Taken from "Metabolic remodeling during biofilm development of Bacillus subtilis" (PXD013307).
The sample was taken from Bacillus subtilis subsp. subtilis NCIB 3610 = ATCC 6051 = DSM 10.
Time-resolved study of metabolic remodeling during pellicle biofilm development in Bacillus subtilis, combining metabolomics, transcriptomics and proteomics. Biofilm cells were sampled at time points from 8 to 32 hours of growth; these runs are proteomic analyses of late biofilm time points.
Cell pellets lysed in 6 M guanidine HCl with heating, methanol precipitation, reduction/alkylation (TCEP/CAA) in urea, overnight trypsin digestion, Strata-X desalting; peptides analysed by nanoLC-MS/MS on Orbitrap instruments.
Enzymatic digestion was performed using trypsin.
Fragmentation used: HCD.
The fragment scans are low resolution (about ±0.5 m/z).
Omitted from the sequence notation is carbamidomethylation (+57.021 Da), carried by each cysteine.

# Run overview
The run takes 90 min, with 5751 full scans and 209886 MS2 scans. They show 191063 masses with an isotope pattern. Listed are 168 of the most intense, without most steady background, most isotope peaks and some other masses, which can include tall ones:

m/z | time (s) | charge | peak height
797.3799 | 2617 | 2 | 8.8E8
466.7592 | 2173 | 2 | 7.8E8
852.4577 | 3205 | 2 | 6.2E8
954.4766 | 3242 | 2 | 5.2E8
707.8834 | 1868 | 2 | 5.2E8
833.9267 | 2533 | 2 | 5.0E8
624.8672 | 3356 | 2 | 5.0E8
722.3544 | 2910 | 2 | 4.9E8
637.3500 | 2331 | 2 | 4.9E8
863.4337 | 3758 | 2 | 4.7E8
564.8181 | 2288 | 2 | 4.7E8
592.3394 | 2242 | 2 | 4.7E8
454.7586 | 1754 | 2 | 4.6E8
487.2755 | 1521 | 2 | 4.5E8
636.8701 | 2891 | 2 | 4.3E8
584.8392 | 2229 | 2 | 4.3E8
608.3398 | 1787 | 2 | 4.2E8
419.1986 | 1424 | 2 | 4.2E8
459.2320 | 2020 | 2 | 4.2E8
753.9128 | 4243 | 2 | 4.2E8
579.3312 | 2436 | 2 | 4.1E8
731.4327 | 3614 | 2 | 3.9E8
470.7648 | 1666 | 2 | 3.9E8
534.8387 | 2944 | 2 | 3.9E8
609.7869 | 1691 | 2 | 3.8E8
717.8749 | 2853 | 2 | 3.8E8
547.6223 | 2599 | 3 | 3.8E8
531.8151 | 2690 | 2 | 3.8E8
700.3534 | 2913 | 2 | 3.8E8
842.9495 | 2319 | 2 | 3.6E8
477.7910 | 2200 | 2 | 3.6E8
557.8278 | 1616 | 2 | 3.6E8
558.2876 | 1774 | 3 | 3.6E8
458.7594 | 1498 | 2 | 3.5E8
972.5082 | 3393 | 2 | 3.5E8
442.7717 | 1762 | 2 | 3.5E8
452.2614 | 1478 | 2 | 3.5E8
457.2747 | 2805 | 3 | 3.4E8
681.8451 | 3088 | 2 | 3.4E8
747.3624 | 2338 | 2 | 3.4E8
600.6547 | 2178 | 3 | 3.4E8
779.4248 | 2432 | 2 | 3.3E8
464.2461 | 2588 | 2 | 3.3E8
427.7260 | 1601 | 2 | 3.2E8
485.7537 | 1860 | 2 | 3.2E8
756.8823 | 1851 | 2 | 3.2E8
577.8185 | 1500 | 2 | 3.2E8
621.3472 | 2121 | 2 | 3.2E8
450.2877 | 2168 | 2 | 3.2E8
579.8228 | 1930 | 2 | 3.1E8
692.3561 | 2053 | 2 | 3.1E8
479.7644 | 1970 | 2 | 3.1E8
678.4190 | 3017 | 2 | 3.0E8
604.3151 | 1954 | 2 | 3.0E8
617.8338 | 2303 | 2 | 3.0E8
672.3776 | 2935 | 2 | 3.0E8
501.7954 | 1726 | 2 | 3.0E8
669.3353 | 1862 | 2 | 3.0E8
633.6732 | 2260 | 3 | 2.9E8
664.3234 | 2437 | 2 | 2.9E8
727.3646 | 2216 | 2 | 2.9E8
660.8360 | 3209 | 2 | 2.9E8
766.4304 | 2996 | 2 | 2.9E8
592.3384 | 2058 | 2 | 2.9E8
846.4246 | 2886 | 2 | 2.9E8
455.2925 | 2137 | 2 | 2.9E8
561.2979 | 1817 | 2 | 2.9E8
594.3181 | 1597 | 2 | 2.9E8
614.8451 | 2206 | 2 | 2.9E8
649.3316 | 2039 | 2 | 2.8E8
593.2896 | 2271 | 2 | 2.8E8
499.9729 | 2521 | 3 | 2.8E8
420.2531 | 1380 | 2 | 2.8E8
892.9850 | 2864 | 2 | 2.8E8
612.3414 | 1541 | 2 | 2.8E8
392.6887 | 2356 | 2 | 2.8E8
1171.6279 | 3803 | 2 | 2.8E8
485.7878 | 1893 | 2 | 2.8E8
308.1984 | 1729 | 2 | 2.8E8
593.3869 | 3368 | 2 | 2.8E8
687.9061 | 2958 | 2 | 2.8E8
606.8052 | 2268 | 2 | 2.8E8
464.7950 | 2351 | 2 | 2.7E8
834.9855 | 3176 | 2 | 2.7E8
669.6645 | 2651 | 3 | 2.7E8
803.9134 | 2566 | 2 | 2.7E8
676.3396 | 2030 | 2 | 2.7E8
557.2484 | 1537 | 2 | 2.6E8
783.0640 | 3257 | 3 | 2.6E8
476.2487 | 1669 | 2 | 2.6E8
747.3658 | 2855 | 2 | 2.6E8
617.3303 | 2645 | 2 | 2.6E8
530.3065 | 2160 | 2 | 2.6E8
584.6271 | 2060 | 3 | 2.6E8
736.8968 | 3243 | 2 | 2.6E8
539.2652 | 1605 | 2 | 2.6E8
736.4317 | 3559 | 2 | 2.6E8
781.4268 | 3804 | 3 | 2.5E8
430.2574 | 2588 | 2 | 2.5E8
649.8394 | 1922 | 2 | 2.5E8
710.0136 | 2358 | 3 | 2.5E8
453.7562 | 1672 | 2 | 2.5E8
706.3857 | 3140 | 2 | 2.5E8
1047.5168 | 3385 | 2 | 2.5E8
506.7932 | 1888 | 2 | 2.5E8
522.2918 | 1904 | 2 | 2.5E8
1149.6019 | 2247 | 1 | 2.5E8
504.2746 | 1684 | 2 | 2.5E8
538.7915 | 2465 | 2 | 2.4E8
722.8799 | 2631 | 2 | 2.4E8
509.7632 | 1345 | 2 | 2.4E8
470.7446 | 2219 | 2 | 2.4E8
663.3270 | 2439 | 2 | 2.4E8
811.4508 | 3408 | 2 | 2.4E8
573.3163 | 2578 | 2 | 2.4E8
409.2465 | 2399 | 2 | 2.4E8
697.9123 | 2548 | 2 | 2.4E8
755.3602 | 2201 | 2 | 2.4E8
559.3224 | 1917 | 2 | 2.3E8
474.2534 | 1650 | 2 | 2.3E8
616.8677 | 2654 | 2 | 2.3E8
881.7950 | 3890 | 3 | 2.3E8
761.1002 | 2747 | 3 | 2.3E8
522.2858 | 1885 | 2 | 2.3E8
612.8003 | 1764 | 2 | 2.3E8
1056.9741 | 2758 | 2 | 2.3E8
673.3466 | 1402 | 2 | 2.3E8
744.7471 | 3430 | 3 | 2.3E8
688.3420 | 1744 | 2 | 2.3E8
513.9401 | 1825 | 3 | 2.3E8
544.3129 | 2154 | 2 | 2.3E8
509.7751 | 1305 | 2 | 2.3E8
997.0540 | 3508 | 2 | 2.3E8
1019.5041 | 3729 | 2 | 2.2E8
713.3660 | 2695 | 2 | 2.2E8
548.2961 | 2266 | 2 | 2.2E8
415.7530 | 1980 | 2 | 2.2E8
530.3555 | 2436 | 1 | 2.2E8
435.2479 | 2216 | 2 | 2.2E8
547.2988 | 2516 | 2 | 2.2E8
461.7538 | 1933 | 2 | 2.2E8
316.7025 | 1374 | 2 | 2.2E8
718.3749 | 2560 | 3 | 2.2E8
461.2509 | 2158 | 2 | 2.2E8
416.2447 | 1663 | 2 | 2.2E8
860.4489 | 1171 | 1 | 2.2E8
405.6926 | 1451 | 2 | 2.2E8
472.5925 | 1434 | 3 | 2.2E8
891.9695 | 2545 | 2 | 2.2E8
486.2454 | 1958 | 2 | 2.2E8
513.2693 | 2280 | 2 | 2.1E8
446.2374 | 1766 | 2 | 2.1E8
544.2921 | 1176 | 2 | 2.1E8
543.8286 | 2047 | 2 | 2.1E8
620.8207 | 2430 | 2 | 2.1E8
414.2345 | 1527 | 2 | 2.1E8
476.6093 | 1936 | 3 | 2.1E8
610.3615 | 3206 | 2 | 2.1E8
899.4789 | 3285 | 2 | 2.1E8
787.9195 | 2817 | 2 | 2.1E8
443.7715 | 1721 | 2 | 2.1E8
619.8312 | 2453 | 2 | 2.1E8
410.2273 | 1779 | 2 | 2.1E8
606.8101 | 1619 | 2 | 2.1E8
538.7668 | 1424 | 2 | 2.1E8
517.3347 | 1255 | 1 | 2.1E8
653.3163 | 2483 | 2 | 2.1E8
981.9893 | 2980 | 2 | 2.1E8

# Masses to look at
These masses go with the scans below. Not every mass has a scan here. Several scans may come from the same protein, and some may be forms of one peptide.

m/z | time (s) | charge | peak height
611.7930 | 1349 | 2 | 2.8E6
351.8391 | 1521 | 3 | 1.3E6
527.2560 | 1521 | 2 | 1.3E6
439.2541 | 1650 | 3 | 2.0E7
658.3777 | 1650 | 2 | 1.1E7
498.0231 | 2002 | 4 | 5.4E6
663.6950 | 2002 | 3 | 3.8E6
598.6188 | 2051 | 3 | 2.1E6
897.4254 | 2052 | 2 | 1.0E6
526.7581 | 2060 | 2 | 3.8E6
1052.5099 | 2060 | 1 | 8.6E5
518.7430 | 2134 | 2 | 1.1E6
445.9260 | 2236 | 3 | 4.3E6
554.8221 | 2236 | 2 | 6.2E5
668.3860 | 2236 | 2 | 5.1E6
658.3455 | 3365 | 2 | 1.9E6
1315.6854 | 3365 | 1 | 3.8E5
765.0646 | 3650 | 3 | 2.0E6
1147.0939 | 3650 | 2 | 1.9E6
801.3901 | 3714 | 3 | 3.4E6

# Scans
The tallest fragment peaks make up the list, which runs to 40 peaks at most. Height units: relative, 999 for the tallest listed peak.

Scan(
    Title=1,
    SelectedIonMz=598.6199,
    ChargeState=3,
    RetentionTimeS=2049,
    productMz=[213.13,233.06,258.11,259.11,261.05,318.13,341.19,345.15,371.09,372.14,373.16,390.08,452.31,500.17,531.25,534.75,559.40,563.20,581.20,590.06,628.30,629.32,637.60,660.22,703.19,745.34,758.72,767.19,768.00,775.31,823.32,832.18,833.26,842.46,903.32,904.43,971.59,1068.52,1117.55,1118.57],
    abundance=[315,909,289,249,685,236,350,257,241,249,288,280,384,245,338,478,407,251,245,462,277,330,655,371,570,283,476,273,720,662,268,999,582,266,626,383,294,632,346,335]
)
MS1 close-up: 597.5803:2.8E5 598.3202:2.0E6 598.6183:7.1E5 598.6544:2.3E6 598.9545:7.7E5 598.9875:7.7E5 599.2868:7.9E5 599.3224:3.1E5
Candidates, best first: {"MEEMGVTIKDEGEGLR": "99%"}
Source protein: UDP-N-acetylglucosamine 1-carboxyvinyltransferase 1 (murAA, P70965)
Interpreted peaks:
* 832.18 = y15(2+)
* 233.06 = a2
* 261.05 = b2
* 775.31 = y7
* 637.60 = y12(2+)
* 903.32 = y8
* 703.19 = y13(2+)
* 559.40 = y10(2+)
* 452.31 = y8(2+)
* 904.43 = y8 13C
* 660.22 = y6
* 1117.55 = y10
* 531.25 = y5
* 373.16 = y10(3+) or b3-17
* 390.08 = b3
* 628.30 = y12-18(2+)
* 767.19 = y14(2+)
* 823.32 = y15-17(2+) or y15-18(2+)
* 345.15 = y3
* 372.14 = b3-18

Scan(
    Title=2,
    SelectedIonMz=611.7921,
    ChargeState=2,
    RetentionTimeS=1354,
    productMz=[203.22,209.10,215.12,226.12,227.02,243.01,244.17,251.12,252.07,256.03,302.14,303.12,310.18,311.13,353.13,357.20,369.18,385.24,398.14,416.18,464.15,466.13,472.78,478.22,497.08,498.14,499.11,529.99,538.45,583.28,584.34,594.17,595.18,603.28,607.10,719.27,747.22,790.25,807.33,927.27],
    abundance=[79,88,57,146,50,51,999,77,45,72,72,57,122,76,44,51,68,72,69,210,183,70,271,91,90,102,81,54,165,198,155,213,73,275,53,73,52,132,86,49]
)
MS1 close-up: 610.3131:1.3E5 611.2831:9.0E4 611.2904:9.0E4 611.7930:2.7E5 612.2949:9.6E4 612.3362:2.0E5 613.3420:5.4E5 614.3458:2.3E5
Candidates, best first: {"FMHAEEFRR": "99%"}
Source protein: UDP-N-acetylglucosamine 1-carboxyvinyltransferase 1 (murAA, P70965)
Interpreted peaks:
* 244.17 = b4(2+)
* 472.78 = y7(2+)
* 416.18 = b3
* 538.45 = y8(2+)
* 790.25 = y6-17
* 478.22 = y3
* 807.33 = y6
* 251.12 = a2
* 719.27 = y5-17
* 398.14 = b3-18
* 927.27 = y7-17

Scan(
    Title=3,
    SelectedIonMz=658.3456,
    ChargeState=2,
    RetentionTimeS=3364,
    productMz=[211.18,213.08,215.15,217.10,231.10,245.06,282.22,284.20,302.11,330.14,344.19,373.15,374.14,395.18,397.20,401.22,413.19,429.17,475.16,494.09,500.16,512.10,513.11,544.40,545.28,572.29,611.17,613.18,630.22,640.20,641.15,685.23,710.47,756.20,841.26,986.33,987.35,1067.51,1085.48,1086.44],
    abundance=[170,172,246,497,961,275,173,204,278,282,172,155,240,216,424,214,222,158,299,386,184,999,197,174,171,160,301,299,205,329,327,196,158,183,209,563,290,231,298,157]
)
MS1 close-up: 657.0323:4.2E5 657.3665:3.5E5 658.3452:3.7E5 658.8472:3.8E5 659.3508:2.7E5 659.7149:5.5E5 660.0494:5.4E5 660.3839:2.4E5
Candidates, best first: {"IMETPIADDVVL": "99%"}
Source protein: L-asparaginase 1 (ansA, P26900)
Interpreted peaks:
* 231.10 = y2
* 986.33 = b9
* 217.10 = a2
* 475.16 = b4
* 1085.48 = b10
* 987.35 = b9 13C
* 330.14 = y3
* 245.06 = b2
* 374.14 = b3
* 1067.51 = b10-18
* 841.26 = y8
* 685.23 = b6
* 756.20 = b7
* 213.08 = y2-18
* 572.29 = b5
* 1086.44 = b10 13C

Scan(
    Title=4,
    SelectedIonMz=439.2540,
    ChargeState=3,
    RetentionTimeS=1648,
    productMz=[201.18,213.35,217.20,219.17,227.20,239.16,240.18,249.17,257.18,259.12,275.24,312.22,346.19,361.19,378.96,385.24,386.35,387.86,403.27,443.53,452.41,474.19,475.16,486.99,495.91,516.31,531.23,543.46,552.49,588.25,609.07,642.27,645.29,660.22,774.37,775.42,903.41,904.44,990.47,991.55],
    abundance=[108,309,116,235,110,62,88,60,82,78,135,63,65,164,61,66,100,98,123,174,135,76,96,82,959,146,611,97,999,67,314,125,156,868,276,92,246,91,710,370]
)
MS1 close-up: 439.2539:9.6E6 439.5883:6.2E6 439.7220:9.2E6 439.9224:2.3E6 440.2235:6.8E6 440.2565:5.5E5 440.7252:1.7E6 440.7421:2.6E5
Candidates, best first: {"VLISEEEIQKK": "99%"}
Source protein: Hypoxanthine-guanine phosphoribosyltransferase (hprT, P37472)
Interpreted peaks:
* 552.49 = y9(2+)
* 495.91 = y8(2+)
* 990.47 = y8
* 991.55 = y8 13C
* 609.07 = y10(2+)
* 774.37 = y6
* 903.41 = y7
* 645.29 = y5
* 516.31 = y4
* 452.41 = y7(2+)
* 275.24 = y2
* 403.27 = y3
* 387.86 = y6(2+)
* 543.46 = y9-18(2+)
* 775.42 = y6 13C
* 904.44 = y7 13C
* 257.18 = y2-18

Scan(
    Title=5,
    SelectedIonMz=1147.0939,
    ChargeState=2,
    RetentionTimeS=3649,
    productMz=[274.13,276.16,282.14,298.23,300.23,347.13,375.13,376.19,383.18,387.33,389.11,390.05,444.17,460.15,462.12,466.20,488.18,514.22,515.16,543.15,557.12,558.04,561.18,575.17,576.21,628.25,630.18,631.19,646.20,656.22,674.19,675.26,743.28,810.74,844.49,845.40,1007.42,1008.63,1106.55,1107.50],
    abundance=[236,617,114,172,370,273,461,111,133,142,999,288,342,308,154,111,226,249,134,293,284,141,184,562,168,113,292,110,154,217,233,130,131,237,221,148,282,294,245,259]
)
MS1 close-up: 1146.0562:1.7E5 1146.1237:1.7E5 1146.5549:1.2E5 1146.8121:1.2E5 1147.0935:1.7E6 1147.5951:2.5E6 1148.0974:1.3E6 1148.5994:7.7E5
Candidates, best first: {"SVICDVPTLSDVYTINEVLR": "99%"}
Source protein: UDP-N-acetylglucosamine 1-carboxyvinyltransferase 1 (murAA, P70965)
Interpreted peaks:
* 575.17 = b5
* 300.23 = b3
* 460.15 = b4
* 630.18 = y5
* 557.12 = b5-18
* 1007.42 = y8
* 1106.55 = y9
* 674.19 = b6
* 844.49 = y7
* 656.22 = b6-18
* 576.21 = b5 13C
* 646.20 = a6
* 845.40 = y7 13C
* 387.33 = y3
* 558.04 = b5-18 13C
* 743.28 = y6 or a7
* 675.26 = b6 13C
* 282.14 = b3-18
* 631.19 = y5 13C

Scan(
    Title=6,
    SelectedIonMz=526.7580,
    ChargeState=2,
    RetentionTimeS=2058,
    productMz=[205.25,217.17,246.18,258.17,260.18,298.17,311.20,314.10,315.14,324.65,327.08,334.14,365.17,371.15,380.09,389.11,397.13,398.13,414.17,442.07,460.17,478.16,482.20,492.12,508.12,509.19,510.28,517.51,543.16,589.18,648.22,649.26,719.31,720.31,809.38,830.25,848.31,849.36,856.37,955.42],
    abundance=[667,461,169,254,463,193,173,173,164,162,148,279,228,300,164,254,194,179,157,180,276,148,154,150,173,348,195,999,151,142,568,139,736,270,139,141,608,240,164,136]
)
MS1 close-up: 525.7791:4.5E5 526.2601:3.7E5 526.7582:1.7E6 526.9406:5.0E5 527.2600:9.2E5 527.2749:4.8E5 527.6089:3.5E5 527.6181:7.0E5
Candidates, best first: {"GFEAMGAEIK": "99%"}
Source protein: UDP-N-acetylglucosamine 1-carboxyvinyltransferase 1 (murAA, P70965)
Interpreted peaks:
* 719.31 = y7
* 205.25 = b2
* 848.31 = y8
* 648.22 = y6
* 260.18 = y2
* 371.15 = y3-18
* 334.14 = b3
* 460.17 = y4
* 720.31 = y7 13C
* 389.11 = y3
* 849.36 = y8 13C
* 324.65 = y6(2+)
* 830.25 = y8-18
* 649.26 = y6 13C

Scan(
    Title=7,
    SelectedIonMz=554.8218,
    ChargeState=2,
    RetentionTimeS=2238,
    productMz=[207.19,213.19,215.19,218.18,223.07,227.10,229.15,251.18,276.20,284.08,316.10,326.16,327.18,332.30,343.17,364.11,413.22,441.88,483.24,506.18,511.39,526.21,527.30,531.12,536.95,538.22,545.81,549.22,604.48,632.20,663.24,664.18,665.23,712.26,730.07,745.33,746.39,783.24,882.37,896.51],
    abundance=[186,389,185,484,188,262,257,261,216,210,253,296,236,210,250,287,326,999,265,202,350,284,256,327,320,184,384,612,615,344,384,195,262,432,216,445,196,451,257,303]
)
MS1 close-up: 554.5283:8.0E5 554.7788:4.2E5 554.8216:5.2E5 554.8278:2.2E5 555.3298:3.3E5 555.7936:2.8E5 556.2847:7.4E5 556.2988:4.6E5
Candidates, best first: {"PEHLTSLIAK": "99%"}
Source protein: UDP-N-acetylglucosamine 1-carboxyvinyltransferase 1 (murAA, P70965)
Interpreted peaks:
* 441.88 = y8(2+)
* 218.18 = y2
* 745.33 = y7
* 545.81 = p-18(2+)
* 632.20 = y6
* 531.12 = y5
* 364.11 = b3
* 227.10 = b2
* 665.23 = b6
* 882.37 = y8
* 506.18 = y9(2+)
* 746.39 = y7 13C

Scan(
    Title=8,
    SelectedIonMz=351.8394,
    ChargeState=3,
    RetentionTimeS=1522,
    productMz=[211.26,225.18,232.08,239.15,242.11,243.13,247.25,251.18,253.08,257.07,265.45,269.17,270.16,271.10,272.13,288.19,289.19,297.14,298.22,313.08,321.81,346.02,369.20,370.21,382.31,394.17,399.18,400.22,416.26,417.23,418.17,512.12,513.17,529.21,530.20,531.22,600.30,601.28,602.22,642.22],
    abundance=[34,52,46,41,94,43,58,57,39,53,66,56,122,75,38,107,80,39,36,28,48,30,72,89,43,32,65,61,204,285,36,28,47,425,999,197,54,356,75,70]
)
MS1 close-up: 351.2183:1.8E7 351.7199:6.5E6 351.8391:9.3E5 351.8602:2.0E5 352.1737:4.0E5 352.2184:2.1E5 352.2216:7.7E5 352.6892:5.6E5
Candidates, best first: {"QWPLCHGR": "99%"}
Source protein: Heme A synthase (ctaA, P12946)
Interpreted peaks:
* 529.21 = y4
* 370.21 = y6(2+)
* 369.20 = y3
* 642.22 = y5
* 321.81 = y5(2+)
* 232.08 = y2
* 297.14 = b2-18

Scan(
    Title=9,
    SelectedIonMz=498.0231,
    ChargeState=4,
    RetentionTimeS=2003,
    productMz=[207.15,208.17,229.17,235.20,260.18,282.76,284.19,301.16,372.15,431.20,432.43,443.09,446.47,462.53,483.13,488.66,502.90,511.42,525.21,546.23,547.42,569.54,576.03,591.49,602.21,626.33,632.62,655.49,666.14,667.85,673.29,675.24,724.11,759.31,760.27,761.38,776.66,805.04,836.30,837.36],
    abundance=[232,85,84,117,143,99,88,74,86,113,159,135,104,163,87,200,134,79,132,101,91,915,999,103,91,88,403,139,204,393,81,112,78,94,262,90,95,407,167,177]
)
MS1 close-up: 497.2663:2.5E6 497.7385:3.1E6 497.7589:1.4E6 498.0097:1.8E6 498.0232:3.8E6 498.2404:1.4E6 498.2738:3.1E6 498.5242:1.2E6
Candidates, best first: {"VALPGGCAIGSRPIDQHLK": "99%"}
Source protein: UDP-N-acetylglucosamine 1-carboxyvinyltransferase 1 (murAA, P70965)
Interpreted peaks:
* 576.03 = y10(2+)
* 569.54 = y16(3+)
* 805.04 = y15(2+)
* 632.62 = y11(2+)
* 667.85 = y12(2+)
* 260.18 = y2
* 655.49 = b7
* 525.21 = y4
* 675.24 = b14(2+)
* 776.66 = y14(2+)
* 284.19 = b3
* 724.11 = b15-18(2+)

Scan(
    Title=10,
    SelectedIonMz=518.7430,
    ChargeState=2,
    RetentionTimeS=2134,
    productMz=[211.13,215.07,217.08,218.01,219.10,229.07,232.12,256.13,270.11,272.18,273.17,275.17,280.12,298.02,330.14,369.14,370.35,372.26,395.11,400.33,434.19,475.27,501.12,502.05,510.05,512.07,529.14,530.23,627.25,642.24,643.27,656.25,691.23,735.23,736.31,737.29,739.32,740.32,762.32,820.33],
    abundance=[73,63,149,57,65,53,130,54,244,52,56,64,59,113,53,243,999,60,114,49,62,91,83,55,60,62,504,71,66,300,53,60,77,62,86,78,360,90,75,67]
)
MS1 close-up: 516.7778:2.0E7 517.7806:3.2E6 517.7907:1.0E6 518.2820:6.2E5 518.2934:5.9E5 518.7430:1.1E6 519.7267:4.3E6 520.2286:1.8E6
Against scan 8, the neutral mass is about 17.02 Da lighter. Recurring here: scan 8's y2, y3, y4, y5 and y6(2+).
Candidates, best first: {"[Gln->pyro-Glu]-QWPLCHGR": "99%"}
Source protein: Heme A synthase (ctaA, P12946)
Interpreted peaks:
* 370.35 = y6(2+)
* 529.14 = y4
* 739.32 = y6
* 642.24 = y5
* 270.11 = a2
* 369.14 = y3
* 232.12 = y2
* 395.11 = b3
* 298.02 = b2
* 740.32 = y6 13C
* 530.23 = y4 13C
* 215.07 = y2-17
* 512.07 = y4-17
* 280.12 = b2-18
* 643.27 = y5 13C

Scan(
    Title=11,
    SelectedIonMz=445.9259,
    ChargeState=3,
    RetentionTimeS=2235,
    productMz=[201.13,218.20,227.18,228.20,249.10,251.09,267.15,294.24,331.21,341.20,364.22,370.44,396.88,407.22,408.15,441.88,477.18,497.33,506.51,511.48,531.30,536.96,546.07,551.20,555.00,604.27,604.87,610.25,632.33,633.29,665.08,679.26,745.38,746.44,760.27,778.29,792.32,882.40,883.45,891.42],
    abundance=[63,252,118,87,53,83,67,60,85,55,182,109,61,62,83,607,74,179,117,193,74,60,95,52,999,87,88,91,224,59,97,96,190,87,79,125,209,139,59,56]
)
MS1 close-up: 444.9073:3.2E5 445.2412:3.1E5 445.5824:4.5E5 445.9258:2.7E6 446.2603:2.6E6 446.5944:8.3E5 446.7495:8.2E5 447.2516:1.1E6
Against scan 7, the neutral mass is about 227.13 Da heavier. The two peak together, so the shorter may have broken off the longer in the ion source. Recurring here: that scan's y2, y5, y6, y7, y8, y8(2+) and y9(2+).
Candidates, best first: {"GAVPEHLTSLIAK": "99%"}
Source protein: UDP-N-acetylglucosamine 1-carboxyvinyltransferase 1 (murAA, P70965)
Interpreted peaks:
* 555.00 = y10(2+)
* 441.88 = y8(2+)
* 218.20 = y2
* 632.33 = y6
* 745.38 = y7
* 364.22 = y7-18(2+) or y10-18(3+)
* 497.33 = y9-18(2+)
* 882.40 = y8
* 506.51 = y9(2+)
* 370.44 = y10(3+)
* 746.44 = y7 13C
* 604.27 = y11(2+)
* 331.21 = y3
* 531.30 = y5
* 201.13 = y2-17
* 633.29 = y6 13C
* 883.45 = y8 13C

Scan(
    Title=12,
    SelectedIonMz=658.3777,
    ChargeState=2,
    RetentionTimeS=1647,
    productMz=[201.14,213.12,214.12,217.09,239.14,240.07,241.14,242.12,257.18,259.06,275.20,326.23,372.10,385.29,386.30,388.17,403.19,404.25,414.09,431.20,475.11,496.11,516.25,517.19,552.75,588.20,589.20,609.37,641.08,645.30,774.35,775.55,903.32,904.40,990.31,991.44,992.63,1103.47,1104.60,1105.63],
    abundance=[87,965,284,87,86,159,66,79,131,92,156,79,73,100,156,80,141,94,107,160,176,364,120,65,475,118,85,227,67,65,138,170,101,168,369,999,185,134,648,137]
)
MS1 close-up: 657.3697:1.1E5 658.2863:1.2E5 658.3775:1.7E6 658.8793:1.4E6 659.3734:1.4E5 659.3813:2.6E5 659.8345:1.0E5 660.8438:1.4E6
Same neutral mass as scan 4, at another charge and at about the same time. The peaks in common include that scan's y4, y5, y6, y6(2+), y7, y8, y8(2+) and y9(2+).
Candidates, best first: {"VLISEEEIQKK": "99%"}
Source protein: Hypoxanthine-guanine phosphoribosyltransferase (hprT, P37472)
Interpreted peaks:
* 213.12 = b2
* 552.75 = y9(2+)
* 990.31 = y8
* 496.11 = y8(2+)
* 275.20 = y2
* 403.19 = y3
* 774.35 = y6
* 1103.47 = y9
* 257.18 = y2-18
* 516.25 = y4
* 903.32 = y7
* 385.29 = a4 or y3-18
* 388.17 = y6(2+)
* 326.23 = b3
* 645.30 = y5

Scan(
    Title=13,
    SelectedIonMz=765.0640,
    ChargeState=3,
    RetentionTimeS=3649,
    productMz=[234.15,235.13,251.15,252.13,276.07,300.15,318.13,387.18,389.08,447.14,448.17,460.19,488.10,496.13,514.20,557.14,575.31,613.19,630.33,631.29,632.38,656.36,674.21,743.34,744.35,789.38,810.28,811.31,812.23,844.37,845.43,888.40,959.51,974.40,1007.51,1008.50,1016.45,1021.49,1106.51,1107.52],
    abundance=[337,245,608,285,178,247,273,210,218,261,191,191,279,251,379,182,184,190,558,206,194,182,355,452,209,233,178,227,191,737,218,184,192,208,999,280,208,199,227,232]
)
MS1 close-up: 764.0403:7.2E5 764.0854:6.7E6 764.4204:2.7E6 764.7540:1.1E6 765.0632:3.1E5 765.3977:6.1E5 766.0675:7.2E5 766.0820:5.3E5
The same neutral mass as scan 5, in a different charge state and at about the same time. Recurring here: scan 5's b4, b5, b6, y3, y5, y7, y8 and y9.
Candidates, best first: {"SVICDVPTLSDVYTINEVLR": "99%"}
Source protein: UDP-N-acetylglucosamine 1-carboxyvinyltransferase 1 (murAA, P70965)
Interpreted peaks:
* 1007.51 = y8
* 844.37 = y7
* 630.33 = y5
* 743.34 = y6
* 674.21 = b6
* 1008.50 = y8 13C
* 300.15 = b3
* 1106.51 = y9
* 845.43 = y7 13C
* 387.18 = y3
* 744.35 = y6 13C
* 631.29 = y5 13C
* 460.19 = b4
* 613.19 = y5-17
* 575.31 = b5
* 557.14 = b5-18
* 810.28 = y14(2+)

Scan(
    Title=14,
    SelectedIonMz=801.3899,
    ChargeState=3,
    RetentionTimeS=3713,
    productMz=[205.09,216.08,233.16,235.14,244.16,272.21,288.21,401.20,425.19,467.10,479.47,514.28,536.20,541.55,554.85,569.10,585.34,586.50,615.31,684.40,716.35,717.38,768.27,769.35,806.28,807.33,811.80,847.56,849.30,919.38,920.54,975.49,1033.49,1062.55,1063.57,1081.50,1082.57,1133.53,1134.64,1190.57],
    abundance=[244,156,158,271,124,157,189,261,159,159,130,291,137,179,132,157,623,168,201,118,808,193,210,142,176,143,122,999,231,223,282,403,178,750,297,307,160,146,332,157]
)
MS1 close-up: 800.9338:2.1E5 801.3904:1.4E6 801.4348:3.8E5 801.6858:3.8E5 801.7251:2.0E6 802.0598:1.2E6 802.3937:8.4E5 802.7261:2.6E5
Candidates, best first: {"TMPHPGFPTDMQSQMMALLLR": "99%"}
Source protein: UDP-N-acetylglucosamine 1-carboxyvinyltransferase 1 (murAA, P70965)
Interpreted peaks:
* 847.56 = y7
* 716.35 = y6
* 1062.55 = y9
* 585.34 = y5
* 975.49 = y8
* 1081.50 = b10
* 1063.57 = y9 13C
* 514.28 = y4
* 401.20 = y3
* 205.09 = a2
* 768.27 = b7
* 717.38 = y6 13C
* 288.21 = y2
* 541.55 = b10(2+)
* 586.50 = y5 13C
* 1082.57 = b10 13C
* 467.10 = b4
* 233.16 = b2
* 1190.57 = y10
* 536.20 = a5

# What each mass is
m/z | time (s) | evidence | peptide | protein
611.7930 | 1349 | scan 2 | FMHAEEFRR | murAA
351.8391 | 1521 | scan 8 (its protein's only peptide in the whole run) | QWPLCHGR | ctaA (rests on one peptide)
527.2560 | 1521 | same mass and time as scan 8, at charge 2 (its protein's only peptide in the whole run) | QWPLCHGR | ctaA (rests on one peptide)
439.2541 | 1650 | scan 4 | VLISEEEIQKK | hprT
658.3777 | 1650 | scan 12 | VLISEEEIQKK | hprT
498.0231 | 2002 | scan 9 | VALPGGCAIGSRPIDQHLK | murAA
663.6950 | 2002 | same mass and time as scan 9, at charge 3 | VALPGGCAIGSRPIDQHLK | murAA
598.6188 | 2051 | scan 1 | MEEMGVTIKDEGEGLR | murAA
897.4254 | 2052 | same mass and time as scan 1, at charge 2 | MEEMGVTIKDEGEGLR | murAA
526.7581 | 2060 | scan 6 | GFEAMGAEIK | murAA
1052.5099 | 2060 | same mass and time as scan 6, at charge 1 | GFEAMGAEIK | murAA
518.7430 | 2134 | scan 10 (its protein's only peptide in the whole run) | [Gln->pyro-Glu]-QWPLCHGR | ctaA (rests on one peptide)
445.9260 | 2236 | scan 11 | GAVPEHLTSLIAK | murAA
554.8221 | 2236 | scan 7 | PEHLTSLIAK | murAA
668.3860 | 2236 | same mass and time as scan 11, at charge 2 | GAVPEHLTSLIAK | murAA
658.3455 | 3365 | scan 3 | IMETPIADDVVL | ansA
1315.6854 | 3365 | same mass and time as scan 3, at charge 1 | IMETPIADDVVL | ansA
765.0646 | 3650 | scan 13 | SVICDVPTLSDVYTINEVLR | murAA
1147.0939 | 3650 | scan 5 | SVICDVPTLSDVYTINEVLR | murAA
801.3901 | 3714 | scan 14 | TMPHPGFPTDMQSQMMALLLR | murAA

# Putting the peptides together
- Scans 1, 2, 5, 6, 7, 9, 11, 13 and 14: 8 peptides of UDP-N-acetylglucosamine 1-carboxyvinyltransferase 1 (murAA, P70965). These scans cover residues 40-59, 111-139, 255-283, 297-317 and 333-341 of its 436 residues.